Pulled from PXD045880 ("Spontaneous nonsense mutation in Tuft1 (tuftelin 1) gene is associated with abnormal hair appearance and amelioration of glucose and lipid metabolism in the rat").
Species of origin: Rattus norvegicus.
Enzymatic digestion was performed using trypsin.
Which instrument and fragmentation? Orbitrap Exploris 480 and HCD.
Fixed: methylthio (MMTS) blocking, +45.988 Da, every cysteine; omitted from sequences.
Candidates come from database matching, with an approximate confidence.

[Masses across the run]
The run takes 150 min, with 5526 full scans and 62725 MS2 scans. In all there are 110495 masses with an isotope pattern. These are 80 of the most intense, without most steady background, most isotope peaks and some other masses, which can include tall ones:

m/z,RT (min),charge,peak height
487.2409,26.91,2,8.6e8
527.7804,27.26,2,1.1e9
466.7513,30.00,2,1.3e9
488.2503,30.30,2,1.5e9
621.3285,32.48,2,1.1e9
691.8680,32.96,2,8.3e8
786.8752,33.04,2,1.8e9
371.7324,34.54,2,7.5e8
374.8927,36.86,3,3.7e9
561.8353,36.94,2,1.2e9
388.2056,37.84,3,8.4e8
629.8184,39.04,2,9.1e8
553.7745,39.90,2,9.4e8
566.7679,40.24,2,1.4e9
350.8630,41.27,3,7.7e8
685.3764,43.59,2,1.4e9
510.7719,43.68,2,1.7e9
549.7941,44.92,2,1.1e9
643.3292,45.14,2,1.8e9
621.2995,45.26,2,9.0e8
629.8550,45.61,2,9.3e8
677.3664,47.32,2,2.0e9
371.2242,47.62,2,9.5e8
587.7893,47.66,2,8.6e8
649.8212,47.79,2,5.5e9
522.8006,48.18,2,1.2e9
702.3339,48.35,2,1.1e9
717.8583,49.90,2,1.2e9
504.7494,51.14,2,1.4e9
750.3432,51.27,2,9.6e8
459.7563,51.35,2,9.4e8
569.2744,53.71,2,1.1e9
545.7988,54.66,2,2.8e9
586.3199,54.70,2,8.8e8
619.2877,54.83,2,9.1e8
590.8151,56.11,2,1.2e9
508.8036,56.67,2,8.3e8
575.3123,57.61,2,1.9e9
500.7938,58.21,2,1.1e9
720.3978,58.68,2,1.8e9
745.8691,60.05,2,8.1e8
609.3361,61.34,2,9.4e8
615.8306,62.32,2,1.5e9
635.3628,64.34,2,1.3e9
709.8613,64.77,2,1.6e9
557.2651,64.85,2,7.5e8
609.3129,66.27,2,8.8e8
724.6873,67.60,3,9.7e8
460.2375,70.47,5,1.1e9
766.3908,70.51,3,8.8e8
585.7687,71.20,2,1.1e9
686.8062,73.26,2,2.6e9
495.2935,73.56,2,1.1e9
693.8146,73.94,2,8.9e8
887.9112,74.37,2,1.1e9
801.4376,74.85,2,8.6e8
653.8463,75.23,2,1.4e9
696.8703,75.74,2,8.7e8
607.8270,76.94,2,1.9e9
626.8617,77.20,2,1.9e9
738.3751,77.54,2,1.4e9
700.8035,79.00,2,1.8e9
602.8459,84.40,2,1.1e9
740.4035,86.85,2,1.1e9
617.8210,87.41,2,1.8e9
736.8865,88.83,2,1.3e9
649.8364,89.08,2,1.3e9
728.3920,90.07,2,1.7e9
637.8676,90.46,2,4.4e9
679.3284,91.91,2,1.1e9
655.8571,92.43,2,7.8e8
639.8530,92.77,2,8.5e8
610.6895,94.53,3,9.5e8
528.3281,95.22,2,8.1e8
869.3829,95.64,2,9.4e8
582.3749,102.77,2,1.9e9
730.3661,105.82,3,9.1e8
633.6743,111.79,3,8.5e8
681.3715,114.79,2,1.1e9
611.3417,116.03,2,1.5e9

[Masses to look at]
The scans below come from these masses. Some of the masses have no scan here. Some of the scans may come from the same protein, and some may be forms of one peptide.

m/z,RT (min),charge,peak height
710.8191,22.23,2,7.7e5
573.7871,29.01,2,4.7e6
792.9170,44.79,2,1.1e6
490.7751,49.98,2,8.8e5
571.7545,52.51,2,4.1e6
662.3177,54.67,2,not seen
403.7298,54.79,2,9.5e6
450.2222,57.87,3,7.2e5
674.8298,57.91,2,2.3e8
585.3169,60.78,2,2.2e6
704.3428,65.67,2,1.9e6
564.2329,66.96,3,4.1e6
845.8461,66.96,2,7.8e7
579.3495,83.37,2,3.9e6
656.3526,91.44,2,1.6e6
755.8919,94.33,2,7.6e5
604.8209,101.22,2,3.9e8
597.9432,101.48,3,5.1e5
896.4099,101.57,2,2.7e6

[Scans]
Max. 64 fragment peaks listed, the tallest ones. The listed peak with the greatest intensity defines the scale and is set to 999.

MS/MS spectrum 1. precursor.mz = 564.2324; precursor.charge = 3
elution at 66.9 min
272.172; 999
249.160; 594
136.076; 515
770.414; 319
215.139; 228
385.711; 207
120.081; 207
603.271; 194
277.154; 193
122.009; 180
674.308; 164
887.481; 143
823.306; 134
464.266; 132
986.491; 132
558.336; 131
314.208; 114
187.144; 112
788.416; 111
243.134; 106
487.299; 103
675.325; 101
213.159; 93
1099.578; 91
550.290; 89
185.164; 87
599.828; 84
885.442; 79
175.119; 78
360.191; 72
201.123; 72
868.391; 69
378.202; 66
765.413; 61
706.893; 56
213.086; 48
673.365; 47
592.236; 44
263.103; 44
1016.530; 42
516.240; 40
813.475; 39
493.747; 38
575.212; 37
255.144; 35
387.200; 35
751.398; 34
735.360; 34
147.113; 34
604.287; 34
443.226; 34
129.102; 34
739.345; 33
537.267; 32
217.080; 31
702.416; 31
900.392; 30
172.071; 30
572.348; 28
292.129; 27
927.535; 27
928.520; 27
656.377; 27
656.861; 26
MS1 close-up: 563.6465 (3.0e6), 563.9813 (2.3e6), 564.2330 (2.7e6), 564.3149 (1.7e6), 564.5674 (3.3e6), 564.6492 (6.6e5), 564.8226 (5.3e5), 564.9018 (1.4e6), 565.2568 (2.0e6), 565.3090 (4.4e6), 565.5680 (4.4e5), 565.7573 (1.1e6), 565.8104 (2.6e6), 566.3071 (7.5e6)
Hits:
* YISGFGNECASEDPR - 0.99
Source protein: Homogentisate 1,2-dioxygenase (Hgd, A6IR88)
What each peak is:
- 120.081: imm(F)
- 136.076: imm(Y)
- 172.071: internal GN
- 175.119: y1
- 201.123: internal IS
- 213.086: internal DP
- 217.080: internal SE
- 249.160: a2
- 255.144: y2-NH3
- 272.172: y2
- 277.154: b2
- 292.129: internal SGF
- 387.200: y3
- 516.240: y4
- 603.271: y5
- 674.308: y6
- 739.345: b7
- 823.306: y7
- 868.391: b8

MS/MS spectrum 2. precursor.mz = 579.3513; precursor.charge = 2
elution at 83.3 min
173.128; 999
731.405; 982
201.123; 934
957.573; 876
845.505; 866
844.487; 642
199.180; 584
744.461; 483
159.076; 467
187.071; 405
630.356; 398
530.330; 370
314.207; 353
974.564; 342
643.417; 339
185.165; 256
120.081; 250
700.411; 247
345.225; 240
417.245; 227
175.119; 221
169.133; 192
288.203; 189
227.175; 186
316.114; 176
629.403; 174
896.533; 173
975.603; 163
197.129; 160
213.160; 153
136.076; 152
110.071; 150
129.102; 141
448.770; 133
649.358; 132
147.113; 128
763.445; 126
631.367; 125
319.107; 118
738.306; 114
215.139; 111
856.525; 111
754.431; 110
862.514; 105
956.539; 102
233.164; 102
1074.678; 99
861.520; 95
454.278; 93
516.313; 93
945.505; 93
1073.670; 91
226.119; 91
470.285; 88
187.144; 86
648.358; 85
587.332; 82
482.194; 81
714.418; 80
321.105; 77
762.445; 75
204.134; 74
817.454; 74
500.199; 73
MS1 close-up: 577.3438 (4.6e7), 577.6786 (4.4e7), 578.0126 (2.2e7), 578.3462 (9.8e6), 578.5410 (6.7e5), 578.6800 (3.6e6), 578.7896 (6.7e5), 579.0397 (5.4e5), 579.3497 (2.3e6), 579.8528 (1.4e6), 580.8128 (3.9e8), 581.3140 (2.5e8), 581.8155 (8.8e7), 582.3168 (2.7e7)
Hits:
* TVLLTGLDGIR - 0.99
Source protein: N-myc (and STAT) interactor (Nmi, A0ABK0L347)
What each peak is:
- 173.128: a2
- 175.119: y1
- 201.123: b2
- 288.203: y2
- 314.207: b3
- 345.225: y3
- 470.285: y9-H2O++
- 630.356: y6
- 731.405: y7
- 844.487: y8
- 957.573: y9

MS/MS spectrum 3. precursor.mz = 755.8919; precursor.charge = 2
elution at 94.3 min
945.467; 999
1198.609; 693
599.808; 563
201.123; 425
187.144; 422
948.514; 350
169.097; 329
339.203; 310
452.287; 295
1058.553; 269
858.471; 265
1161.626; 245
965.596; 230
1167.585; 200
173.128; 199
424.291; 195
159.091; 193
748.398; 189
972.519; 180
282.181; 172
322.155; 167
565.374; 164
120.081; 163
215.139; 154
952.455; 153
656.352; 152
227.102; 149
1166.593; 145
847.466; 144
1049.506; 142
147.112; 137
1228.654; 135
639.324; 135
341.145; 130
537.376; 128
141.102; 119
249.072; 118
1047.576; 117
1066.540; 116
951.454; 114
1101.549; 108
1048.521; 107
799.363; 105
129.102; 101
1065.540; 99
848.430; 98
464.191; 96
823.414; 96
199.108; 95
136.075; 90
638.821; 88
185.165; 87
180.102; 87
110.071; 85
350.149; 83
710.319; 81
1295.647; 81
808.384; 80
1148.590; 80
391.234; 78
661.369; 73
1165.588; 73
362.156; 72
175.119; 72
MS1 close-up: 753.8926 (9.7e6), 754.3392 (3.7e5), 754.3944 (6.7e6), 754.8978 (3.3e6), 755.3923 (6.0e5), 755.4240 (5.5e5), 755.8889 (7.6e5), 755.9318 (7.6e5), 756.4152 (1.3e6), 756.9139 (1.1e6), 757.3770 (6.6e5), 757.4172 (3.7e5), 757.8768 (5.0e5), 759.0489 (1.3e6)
Hits:
* WYNVTVSPFIER - 0.99
Source protein: N-myc (and STAT) interactor (Nmi, A0ABK0L347)
What each peak is:
- 120.081: imm(F)
- 136.075: imm(Y)
- 159.091: imm(W)
- 175.119: y1
- 322.155: a2
- 350.149: b2
- 464.191: b3
- 661.369: y5
- 748.398: y6
- 847.466: y7
- 948.514: y8
- 1047.576: y9
- 1161.626: y10

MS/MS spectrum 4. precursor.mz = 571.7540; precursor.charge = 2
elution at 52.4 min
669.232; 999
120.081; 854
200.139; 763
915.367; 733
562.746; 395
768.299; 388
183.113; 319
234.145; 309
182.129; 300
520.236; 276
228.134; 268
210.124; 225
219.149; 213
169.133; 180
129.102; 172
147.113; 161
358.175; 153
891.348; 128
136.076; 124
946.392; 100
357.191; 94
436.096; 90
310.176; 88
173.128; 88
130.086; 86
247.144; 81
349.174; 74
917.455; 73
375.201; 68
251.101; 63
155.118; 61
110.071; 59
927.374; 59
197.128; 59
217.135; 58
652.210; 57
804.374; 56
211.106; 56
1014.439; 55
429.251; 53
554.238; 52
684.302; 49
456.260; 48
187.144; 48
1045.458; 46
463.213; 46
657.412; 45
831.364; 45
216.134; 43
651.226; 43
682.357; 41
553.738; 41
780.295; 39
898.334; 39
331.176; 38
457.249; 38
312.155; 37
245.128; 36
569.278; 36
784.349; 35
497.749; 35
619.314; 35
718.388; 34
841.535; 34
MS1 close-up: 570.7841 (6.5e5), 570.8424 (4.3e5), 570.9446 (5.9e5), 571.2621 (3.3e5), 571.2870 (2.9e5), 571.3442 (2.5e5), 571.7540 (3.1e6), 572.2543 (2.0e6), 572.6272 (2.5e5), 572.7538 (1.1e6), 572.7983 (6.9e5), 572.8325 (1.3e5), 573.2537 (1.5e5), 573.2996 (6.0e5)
Hits:
* QVFVCGNDSK - 0.99
Source protein: Metalloreductase STEAP4 (Steap4, Q4V8K1)
What each peak is:
- 120.081: imm(F)
- 129.102: y1-H2O
- 130.086: y1-NH3
- 147.113: y1
- 200.139: a2
- 210.124: b2-H2O
- 211.106: b2-NH3
- 216.134: y2-H2O
- 219.149: internal VF-CO
- 228.134: b2
- 234.145: y2
- 247.144: internal VF
- 349.174: y3
- 357.191: b3-H2O
- 358.175: b3-NH3
- 375.201: b3
- 436.096: internal CGND
- 456.260: b4-H2O
- 457.249: b4-NH3
- 463.213: y4
- 520.236: y5
- 562.746: parent-H2O++
- 651.226: y6-H2O
- 652.210: y6-NH3
- 669.232: y6
- 768.299: y7
- 891.348: b8-H2O
- 898.334: y8-NH3
- 915.367: y8
- 1014.439: y9

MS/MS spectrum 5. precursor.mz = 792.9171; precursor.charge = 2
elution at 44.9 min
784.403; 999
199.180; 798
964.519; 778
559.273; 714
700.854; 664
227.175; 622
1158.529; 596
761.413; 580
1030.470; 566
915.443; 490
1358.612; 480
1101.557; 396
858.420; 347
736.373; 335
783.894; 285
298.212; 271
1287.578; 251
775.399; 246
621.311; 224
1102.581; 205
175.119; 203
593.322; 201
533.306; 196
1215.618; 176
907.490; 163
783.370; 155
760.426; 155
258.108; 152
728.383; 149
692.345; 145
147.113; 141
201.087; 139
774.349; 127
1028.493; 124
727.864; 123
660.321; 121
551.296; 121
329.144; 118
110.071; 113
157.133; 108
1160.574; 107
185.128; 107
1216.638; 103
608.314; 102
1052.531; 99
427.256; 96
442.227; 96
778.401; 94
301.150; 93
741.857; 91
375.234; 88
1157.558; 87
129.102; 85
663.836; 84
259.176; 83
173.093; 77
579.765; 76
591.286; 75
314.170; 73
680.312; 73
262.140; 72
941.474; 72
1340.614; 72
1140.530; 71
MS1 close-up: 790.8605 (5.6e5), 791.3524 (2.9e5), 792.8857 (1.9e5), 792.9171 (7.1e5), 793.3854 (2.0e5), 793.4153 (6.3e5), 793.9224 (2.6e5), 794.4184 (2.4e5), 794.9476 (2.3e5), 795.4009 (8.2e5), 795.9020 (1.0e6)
Hits:
* LAGQNHGFNLGTTVR - 0.99
Source protein: RCG28487 (Gbp7, A6HW64)
What each peak is:
- 110.071: imm(H)
- 157.133: a2
- 175.119: y1
- 185.128: b2
- 375.234: y3
- 533.306: y5
- 551.296: y10++
- 608.314: y11++
- 621.311: b6
- 660.321: b7-H2O
- 663.836: y12-NH3++
- 692.345: y13-NH3++
- 700.854: y13++
- 727.864: y14-NH3++
- 736.373: y14++
- 760.426: y7
- 784.403: parent-NH3++
- 907.490: y8
- 964.519: y9
- 1052.531: b10
- 1215.618: y11

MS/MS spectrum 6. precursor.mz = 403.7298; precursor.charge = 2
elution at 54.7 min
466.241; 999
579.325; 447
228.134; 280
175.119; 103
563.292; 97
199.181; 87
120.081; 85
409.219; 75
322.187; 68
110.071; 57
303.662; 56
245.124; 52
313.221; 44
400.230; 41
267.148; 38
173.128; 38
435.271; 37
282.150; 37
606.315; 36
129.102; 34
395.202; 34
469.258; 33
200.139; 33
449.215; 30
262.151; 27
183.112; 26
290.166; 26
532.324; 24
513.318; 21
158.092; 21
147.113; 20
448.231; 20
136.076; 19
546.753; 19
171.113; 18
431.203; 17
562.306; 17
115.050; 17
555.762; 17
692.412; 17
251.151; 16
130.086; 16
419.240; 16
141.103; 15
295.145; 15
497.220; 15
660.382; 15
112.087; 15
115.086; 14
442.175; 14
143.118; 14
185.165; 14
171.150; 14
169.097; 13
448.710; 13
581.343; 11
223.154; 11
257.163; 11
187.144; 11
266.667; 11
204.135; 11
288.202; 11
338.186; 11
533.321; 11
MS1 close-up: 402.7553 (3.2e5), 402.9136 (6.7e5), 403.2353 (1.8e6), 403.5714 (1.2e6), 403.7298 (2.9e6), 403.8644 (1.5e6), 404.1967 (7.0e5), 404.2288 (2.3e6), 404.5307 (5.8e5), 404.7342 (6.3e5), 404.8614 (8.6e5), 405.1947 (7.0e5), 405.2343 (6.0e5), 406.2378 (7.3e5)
Hits:
* GGLIGFSR - 0.99
Source protein: 3-oxoacyl-[acyl-carrier-protein] reductase (Cbr4, Q7TS56)
What each peak is:
- 112.087: imm(R-NH3)
- 115.050: b2
- 120.081: imm(F)
- 143.118: internal GL-CO
- 158.092: y1-NH3
- 171.113: internal GL
- 175.119: y1
- 200.139: a3
- 228.134: b3
- 245.124: y2-NH3
- 262.151: y2
- 290.166: y5++
- 409.219: y3
- 448.231: y4-H2O
- 449.215: y4-NH3
- 466.241: y4
- 579.325: y5
- 692.412: y6

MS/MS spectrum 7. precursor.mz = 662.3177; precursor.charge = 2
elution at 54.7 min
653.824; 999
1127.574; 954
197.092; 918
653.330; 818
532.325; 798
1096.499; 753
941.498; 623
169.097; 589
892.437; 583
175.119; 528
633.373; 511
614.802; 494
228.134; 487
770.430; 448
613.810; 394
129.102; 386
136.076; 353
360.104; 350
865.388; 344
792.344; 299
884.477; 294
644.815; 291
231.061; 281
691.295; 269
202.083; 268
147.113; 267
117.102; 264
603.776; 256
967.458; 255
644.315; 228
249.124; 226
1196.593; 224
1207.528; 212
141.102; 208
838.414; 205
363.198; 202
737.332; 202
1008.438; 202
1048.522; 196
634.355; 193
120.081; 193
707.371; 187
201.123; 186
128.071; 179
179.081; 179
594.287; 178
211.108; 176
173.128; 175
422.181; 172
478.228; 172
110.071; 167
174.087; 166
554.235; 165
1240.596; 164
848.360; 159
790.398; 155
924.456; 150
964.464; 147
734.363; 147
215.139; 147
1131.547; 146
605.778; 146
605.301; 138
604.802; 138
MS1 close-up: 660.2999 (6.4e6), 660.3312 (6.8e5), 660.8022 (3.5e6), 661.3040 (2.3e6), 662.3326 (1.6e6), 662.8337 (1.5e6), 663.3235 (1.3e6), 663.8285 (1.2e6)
Hits:
* VQEEMLNEGFK - 0.99
Source protein: RCG28487 (Gbp7, A6HW64)
What each peak is:
- 120.081: imm(F)
- 129.102: y1-H2O
- 147.113: y1
- 211.108: b2-NH3
- 228.134: b2
- 594.287: y5
- 603.776: y10-H2O++
- 707.371: y6
- 838.414: y7
- 967.458: y8
- 1096.499: y9
- 1207.528: y10-NH3
Further peaks fit a co-eluting peptide: DDEVQCIQAEK, charge 2, m/z 662.28; its peaks: b2 231.061, b3 360.104, y6 737.332, y7 865.388, y8 964.464

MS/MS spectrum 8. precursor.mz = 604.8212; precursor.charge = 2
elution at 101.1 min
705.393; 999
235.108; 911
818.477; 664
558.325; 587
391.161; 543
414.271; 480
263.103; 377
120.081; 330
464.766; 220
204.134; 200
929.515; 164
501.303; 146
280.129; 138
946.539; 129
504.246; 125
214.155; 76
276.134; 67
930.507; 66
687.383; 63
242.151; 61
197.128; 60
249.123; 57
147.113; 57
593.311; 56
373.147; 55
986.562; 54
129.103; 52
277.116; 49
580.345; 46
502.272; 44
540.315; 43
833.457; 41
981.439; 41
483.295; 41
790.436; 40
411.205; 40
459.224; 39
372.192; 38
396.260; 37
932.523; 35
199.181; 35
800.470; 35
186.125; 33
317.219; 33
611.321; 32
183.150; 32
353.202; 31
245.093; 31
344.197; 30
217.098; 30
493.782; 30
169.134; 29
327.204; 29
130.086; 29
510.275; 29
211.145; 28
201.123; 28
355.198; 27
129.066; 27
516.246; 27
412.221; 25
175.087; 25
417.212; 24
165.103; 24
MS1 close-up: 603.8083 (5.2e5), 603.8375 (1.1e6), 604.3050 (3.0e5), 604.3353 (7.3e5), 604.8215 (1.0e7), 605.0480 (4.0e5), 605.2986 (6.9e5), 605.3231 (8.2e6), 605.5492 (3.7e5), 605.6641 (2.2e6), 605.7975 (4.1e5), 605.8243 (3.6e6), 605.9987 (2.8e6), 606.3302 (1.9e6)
Hits:
* DFQLFGSPLGK - 0.99
Source protein: Serotransferrin (Tf, P12346)
What each peak is:
- 120.081: imm(F)
- 129.103: y1-H2O
- 130.086: y1-NH3
- 147.113: y1
- 183.150: internal PL-CO
- 186.125: y2-H2O
- 204.134: y2
- 211.145: internal PL
- 235.108: a2
- 242.151: y5-H2O++
- 245.093: b2-H2O
- 263.103: b2
- 276.134: internal FQ
- 317.219: y3
- 344.197: y7-H2O++
- 353.202: y7++
- 355.198: internal GSPL
- 373.147: b3-H2O
- 391.161: b3
- 396.260: y4-H2O
- 414.271: y4
- 464.766: y9-H2O++
- 483.295: y5-H2O
- 501.303: y5
- 504.246: b4
- 540.315: y6-H2O
- 558.325: y6
- 687.383: y7-H2O
- 705.393: y7
- 800.470: y8-H2O
- 818.477: y8
- 929.515: y9-NH3
- 946.539: y9

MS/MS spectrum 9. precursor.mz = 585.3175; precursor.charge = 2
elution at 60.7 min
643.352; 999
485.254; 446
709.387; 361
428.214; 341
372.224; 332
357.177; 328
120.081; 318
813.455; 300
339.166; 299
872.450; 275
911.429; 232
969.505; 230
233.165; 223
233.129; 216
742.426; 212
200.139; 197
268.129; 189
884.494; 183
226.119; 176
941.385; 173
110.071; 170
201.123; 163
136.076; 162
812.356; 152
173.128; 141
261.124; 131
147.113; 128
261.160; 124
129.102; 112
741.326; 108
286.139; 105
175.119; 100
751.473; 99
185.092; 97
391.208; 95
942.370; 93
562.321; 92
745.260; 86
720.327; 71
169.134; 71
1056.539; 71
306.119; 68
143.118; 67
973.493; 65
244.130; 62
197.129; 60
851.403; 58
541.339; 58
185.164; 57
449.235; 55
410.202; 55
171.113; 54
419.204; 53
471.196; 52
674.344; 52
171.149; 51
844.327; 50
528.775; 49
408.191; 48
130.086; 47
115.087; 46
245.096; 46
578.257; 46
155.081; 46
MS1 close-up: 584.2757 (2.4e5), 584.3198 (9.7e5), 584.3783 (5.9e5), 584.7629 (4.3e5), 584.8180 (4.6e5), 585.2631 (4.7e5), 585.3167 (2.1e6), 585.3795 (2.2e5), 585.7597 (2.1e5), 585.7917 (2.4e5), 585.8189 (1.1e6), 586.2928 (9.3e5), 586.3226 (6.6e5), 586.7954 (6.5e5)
Hits:
* [Acetyl]-AATAAVPSAVGGR - 0.99
Source protein: Translation initiation factor eIF2B subunit epsilon (Eif2b5, Q64350)
What each peak is:
- 175.119: y1
- 185.092: b2
- 226.119: internal ATA-H2O
- 244.130: internal ATA
- 268.129: b3-H2O
- 286.139: b3
- 339.166: b4-H2O
- 357.177: b4
- 410.202: b5-H2O
- 428.214: b5
- 643.352: y7
- 742.426: y8
- 813.455: y9
- 884.494: y10
Further peaks fit a co-eluting peptide: FIVAYGENMK, charge 2, m/z 586.30; its peaks: y1 147.113, b2 261.160, y5 578.257, y6 741.326, y7 812.356, y8 911.429

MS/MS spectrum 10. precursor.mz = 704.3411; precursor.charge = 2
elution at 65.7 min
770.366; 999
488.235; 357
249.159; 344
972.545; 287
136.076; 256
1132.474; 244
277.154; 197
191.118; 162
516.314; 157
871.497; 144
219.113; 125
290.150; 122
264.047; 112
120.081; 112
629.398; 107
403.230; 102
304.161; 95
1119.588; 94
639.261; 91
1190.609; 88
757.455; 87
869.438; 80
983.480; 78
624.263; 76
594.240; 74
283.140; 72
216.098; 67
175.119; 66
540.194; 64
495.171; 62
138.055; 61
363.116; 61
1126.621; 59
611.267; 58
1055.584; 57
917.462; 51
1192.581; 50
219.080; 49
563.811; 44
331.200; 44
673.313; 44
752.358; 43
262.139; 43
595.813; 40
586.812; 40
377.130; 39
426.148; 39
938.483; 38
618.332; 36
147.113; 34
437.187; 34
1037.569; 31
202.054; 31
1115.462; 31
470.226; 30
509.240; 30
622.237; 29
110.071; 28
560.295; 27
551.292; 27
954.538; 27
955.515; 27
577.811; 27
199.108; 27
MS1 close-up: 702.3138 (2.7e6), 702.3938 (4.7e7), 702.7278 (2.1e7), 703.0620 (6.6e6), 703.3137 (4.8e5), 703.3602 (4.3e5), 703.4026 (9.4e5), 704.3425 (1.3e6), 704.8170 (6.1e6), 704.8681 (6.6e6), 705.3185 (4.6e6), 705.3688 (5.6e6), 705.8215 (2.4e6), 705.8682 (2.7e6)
Hits:
* SQFQDDDLAALGK - 0.50
Source protein: Polyamine deacetylase HDAC10 (Hdac10, Q569C4), if the peptide is right
What each peak is:
- 120.081: imm(F)
- 147.113: y1
- 216.098: b2
- 917.462: y9
- 1192.581: y11
Further peaks fit a co-eluting peptide: AFAM[Oxidation]TNQILVER, charge 2, m/z 704.87; its peaks: y1 175.119, b2 219.113, b3 290.150, y2 304.161, y3 403.230, b4 437.187, y4 516.314, y5 629.398, y6 757.455, y7 871.497, y8 972.545, y9 1119.588

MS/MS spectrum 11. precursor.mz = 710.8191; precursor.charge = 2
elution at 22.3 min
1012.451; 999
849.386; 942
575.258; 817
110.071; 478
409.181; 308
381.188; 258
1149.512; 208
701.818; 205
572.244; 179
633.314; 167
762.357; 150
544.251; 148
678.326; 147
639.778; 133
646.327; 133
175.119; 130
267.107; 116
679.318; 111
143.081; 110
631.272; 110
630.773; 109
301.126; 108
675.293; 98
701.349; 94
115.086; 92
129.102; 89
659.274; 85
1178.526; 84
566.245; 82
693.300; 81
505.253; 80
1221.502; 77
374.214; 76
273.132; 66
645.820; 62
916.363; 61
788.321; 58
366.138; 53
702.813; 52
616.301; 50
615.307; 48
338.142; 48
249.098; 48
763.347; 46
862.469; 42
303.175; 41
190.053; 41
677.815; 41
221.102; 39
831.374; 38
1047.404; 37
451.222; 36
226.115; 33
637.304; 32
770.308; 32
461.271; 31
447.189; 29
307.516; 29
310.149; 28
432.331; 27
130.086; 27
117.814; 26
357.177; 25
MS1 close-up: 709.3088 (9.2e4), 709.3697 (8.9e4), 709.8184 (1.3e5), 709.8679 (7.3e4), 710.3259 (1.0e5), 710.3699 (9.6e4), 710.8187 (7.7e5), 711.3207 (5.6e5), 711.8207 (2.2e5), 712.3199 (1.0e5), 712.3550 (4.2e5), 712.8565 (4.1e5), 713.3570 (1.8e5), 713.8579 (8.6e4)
Hits:
* AAEHYSEQMAQR - 0.99
Source protein: RCG28487 (Gbp7, A6HW64)
What each peak is:
- 110.071: imm(H)
- 115.086: a2
- 143.081: b2
- 175.119: y1
- 249.098: internal EH-H2O
- 267.107: internal EH
- 273.132: internal HY-CO
- 301.126: internal HY
- 303.175: y2
- 338.142: internal AEH
- 374.214: y3
- 381.188: a4
- 409.181: b4
- 505.253: y4
- 544.251: a5
- 566.245: y9-H2O++
- 572.244: b5
- 575.258: y9++
- 630.773: y10-H2O++
- 631.272: y10-NH3++
- 633.314: y5
- 639.778: y10++
- 659.274: b6
- 675.293: y11++
- 701.818: parent-H2O++
- 762.357: y6
- 770.308: b7-H2O
- 788.321: b7
- 831.374: y7-H2O
- 849.386: y7
- 916.363: b8
- 1012.451: y8
- 1047.404: b9
- 1149.512: y9

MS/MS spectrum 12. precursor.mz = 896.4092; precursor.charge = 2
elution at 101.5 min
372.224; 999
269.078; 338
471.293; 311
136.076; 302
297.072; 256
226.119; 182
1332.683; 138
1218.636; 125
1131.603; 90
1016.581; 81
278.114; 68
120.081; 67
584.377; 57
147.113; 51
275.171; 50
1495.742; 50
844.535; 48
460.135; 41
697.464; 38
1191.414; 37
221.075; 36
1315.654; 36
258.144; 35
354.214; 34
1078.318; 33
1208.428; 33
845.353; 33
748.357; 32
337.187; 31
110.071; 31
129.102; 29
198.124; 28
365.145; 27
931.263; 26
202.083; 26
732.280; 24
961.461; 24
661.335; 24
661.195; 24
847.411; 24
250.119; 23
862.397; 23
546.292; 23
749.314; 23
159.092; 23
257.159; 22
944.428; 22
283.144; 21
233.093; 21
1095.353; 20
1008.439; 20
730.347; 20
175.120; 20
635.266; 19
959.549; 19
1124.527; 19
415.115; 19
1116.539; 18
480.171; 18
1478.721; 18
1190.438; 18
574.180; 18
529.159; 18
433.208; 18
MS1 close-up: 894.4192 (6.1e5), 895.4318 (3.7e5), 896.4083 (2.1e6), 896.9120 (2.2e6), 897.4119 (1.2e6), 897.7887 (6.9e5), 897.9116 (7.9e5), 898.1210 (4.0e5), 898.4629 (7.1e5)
Hits:
* CFYNSDGDFLIVPQK - 0.99
Source protein: Homogentisate 1,2-dioxygenase (Hgd, A6IR88)
What each peak is:
- 120.081: imm(F)
- 129.102: y1-H2O
- 136.076: imm(Y)
- 147.113: y1
- 198.124: internal PQ-CO
- 202.083: internal NS
- 226.119: internal PQ
- 250.119: internal YN-CO
- 257.159: y2-H2O
- 258.144: y2-NH3
- 269.078: a2
- 275.171: y2
- 278.114: internal YN
- 297.072: b2
- 354.214: y3-H2O
- 365.145: internal YNS
- 372.224: y3
- 433.208: internal GDFL
- 460.135: b3
- 471.293: y4
- 480.171: internal YNSD
- 574.180: b4
- 584.377: y5
- 697.464: y6
- 844.535: y7
- 931.263: b8-NH3
- 959.549: y8
- 1016.581: y9
- 1078.318: b9-NH3
- 1095.353: b9
- 1131.603: y10
- 1190.438: b10-H2O
- 1191.414: b10-NH3
- 1208.428: b10
- 1218.636: y11
- 1315.654: y12-NH3
- 1332.683: y12
- 1478.721: y13-NH3
- 1495.742: y13

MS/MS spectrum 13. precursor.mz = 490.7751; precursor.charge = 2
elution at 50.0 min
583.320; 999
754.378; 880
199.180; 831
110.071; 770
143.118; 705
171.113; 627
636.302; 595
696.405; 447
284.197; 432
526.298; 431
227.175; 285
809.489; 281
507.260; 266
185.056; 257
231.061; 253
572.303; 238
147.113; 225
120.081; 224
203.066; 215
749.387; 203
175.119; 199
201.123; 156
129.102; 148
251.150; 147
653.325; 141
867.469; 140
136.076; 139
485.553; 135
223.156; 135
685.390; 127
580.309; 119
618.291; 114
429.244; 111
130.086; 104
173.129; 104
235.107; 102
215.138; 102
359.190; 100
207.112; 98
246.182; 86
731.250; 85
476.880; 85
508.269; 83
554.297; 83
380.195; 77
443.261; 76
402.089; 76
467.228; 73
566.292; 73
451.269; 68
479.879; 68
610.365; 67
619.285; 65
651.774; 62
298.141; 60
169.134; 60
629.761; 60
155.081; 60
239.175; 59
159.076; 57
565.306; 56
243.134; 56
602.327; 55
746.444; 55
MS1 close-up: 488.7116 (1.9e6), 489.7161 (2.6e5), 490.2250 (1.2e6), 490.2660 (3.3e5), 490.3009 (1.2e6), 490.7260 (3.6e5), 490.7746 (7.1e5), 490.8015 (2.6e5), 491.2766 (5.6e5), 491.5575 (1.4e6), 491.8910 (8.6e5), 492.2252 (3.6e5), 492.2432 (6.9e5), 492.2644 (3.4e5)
Hits:
* IITSDLYR - 0.99
Source protein: Translation initiation factor eIF2B subunit epsilon (Eif2b5, Q64350)
What each peak is:
- 136.076: imm(Y)
- 175.119: y1
- 199.180: a2
- 227.175: b2
- 451.269: y3
- 566.292: y4
- 636.302: y5-NH3
- 653.325: y5
- 754.378: y6
- 867.469: y7
Further peaks fit a co-eluting peptide: AVLLGPPGAGK, charge 2, m/z 490.30; its peaks: y1 147.113, b2 171.113, b3 284.197, y5 429.244, y6 526.298, y7 583.320, y8 696.405, y9 809.489

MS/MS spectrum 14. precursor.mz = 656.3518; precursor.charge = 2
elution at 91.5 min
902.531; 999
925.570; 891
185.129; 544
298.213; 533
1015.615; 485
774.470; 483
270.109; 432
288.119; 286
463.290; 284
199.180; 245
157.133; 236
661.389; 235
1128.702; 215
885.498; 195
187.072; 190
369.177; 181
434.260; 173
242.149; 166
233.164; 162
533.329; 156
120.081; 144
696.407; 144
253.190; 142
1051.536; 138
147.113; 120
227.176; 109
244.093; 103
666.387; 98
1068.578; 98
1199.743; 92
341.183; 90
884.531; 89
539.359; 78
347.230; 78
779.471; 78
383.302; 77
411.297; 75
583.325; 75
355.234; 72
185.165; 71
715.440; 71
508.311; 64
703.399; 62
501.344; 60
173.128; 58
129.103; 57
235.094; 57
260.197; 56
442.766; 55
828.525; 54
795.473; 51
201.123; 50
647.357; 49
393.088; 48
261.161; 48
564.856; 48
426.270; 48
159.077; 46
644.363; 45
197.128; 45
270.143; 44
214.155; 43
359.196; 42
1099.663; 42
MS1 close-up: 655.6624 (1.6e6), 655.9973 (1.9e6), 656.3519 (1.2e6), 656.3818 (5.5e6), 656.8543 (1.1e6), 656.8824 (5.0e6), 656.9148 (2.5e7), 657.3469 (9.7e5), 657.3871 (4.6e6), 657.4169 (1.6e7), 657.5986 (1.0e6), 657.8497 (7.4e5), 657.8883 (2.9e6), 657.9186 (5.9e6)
Hits:
* LFSNFSGADLLK - 0.50
Source protein: Upstream-binding protein 1 (Ubp1, A0A8I6GFC7), if the peptide is right
What each peak is:
- 120.081: imm(F)
- 129.103: y1-H2O
- 147.113: y1
- 233.164: a2
- 260.197: y2
- 261.161: b2
- 703.399: y7
- 1051.536: y10
Further peaks fit a co-eluting peptide: LALIQLQVSSIK, charge 2, m/z 656.92; its peaks: b2 185.129, b3 298.213, y3 347.230, b4 411.297, y4 434.260, y5 533.329, b5 539.359, y6 661.389, y7 774.470, y8 902.531, y9 1015.615, y10 1128.702, y11 1199.743

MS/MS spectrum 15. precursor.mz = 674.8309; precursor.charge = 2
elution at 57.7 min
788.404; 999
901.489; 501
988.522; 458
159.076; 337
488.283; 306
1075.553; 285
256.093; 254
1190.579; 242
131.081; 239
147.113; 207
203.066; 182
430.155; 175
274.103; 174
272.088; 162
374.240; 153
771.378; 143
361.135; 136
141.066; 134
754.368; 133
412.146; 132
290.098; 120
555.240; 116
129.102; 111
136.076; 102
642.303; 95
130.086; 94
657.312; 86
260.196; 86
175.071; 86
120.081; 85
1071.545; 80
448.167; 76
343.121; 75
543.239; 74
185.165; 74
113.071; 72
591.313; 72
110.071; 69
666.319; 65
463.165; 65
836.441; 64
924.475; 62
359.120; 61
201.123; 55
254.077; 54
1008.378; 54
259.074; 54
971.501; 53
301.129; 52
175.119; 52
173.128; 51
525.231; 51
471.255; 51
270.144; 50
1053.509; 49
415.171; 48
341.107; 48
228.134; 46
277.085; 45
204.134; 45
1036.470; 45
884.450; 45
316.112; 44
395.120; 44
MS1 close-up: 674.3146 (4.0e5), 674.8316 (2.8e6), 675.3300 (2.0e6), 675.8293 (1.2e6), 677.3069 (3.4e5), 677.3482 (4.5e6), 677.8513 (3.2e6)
Hits:
* ASDSSINWNNLK - 0.99
Source protein: Serotransferrin (Tf, P12346)
What each peak is:
- 129.102: y1-H2O
- 130.086: y1-NH3
- 131.081: a2
- 141.066: b2-H2O
- 147.113: y1
- 159.076: b2
- 173.128: internal SI-CO
- 175.071: internal SS
- 201.123: internal SI
- 203.066: internal SD
- 228.134: internal IN
- 256.093: b3-H2O
- 260.196: y2
- 272.088: internal SDS-H2O
- 274.103: b3
- 290.098: internal SDS
- 301.129: internal NW
- 343.121: b4-H2O
- 361.135: b4
- 374.240: y3
- 415.171: internal NWN
- 430.155: b5-H2O
- 448.167: b5
- 471.255: y4-NH3
- 488.283: y4
- 543.239: b6-H2O
- 666.319: parent-NH3++
- 771.378: y6-NH3
- 788.404: y6
- 901.489: y7
- 971.501: y8-NH3
- 988.522: y8
- 1075.553: y9
- 1190.579: y10

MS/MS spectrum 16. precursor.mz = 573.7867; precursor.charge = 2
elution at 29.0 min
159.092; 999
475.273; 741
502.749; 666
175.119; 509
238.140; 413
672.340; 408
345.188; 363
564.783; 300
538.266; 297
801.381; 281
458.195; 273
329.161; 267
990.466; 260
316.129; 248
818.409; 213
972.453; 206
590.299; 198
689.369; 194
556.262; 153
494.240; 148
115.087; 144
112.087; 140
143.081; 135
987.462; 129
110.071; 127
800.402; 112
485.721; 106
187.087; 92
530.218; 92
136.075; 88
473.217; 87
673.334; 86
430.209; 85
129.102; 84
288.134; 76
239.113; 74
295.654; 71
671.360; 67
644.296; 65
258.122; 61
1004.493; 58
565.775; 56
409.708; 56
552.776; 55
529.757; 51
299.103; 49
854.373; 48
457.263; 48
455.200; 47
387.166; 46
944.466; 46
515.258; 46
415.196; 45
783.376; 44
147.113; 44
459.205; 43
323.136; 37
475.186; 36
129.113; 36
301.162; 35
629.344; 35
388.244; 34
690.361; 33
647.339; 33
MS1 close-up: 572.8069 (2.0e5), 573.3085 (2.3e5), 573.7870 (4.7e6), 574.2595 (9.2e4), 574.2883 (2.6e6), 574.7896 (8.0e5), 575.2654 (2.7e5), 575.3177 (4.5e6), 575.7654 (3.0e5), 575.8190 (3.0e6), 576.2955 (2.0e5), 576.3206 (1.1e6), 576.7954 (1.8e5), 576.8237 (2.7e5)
Hits:
* AAWEVDSGRR - 0.99
Source protein: Medium-chain specific acyl-CoA dehydrogenase, mitochondrial (Acadm, P08503)
What each peak is:
- 112.087: imm(R-NH3)
- 115.087: a2
- 129.113: imm(R)
- 143.081: b2
- 159.092: imm(W)
- 175.119: y1
- 258.122: internal AW
- 288.134: internal WE-CO
- 295.654: y5++
- 301.162: a3
- 316.129: internal WE
- 329.161: b3
- 345.188: y6++
- 387.166: internal AWE
- 388.244: y3
- 409.708: y7++
- 415.196: internal WEV
- 457.263: y4-H2O
- 475.273: y4
- 494.240: y8-NH3++
- 502.749: y8++
- 529.757: y9-NH3++
- 538.266: y9++
- 564.783: parent-H2O++
- 590.299: y5
- 671.360: y6-H2O
- 672.340: y6-NH3
- 689.369: y6
- 800.402: y7-H2O
- 801.381: y7-NH3
- 818.409: y7
- 972.453: b9
- 987.462: y8-NH3
- 1004.493: y8

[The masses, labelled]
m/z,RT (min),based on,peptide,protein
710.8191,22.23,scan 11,AAEHYSEQMAQR,Gbp7
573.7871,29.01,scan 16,AAWEVDSGRR,Acadm
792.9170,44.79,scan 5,LAGQNHGFNLGTTVR,Gbp7
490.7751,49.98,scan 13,IITSDLYR,Eif2b5
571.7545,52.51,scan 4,QVFVCGNDSK,Steap4
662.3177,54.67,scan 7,VQEEMLNEGFK,Gbp7
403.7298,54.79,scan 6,GGLIGFSR,Cbr4
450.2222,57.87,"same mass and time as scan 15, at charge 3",ASDSSINWNNLK,Tf
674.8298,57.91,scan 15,ASDSSINWNNLK,Tf
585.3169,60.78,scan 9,[Acetyl]-AATAAVPSAVGGR,Eif2b5
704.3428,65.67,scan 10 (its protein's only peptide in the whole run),SQFQDDDLAALGK (uncertain),"Hdac10, if the peptide is right (rests on one peptide)"
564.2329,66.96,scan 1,YISGFGNECASEDPR,Hgd
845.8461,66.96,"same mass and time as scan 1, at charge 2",YISGFGNECASEDPR,Hgd
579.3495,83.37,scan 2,TVLLTGLDGIR,Nmi
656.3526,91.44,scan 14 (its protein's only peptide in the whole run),LFSNFSGADLLK (uncertain),"Ubp1, if the peptide is right (rests on one peptide)"
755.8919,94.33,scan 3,WYNVTVSPFIER,Nmi
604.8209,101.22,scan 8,DFQLFGSPLGK,Tf
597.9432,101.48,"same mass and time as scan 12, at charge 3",CFYNSDGDFLIVPQK,Hgd
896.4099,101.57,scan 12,CFYNSDGDFLIVPQK,Hgd

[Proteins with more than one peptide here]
- Scans 1 and 12: 2 peptides of Homogentisate 1,2-dioxygenase (Hgd, A6IR88). These scans cover residues 6-20 and 146-160 of its 445 residues.
- Scans 2 and 3: 2 peptides of N-myc (and STAT) interactor (Nmi, A0ABK0L347). These scans cover residues 228-239 and 254-264 of its 324 residues.
- Scans 5, 7 and 11: 3 peptides of RCG28487 (Gbp7, A6HW64). These scans cover residues 58-72, 330-341 and 555-565 of its 627 residues.
- Scans 8 and 15: 2 peptides of Serotransferrin (Tf, P12346). These scans cover residues 300-310 and 455-466 of its 698 residues.
- Scans 9 and 13: 2 peptides of Translation initiation factor eIF2B subunit epsilon (Eif2b5, Q64350). These scans cover residues 2-14 and 117-124 of its 716 residues.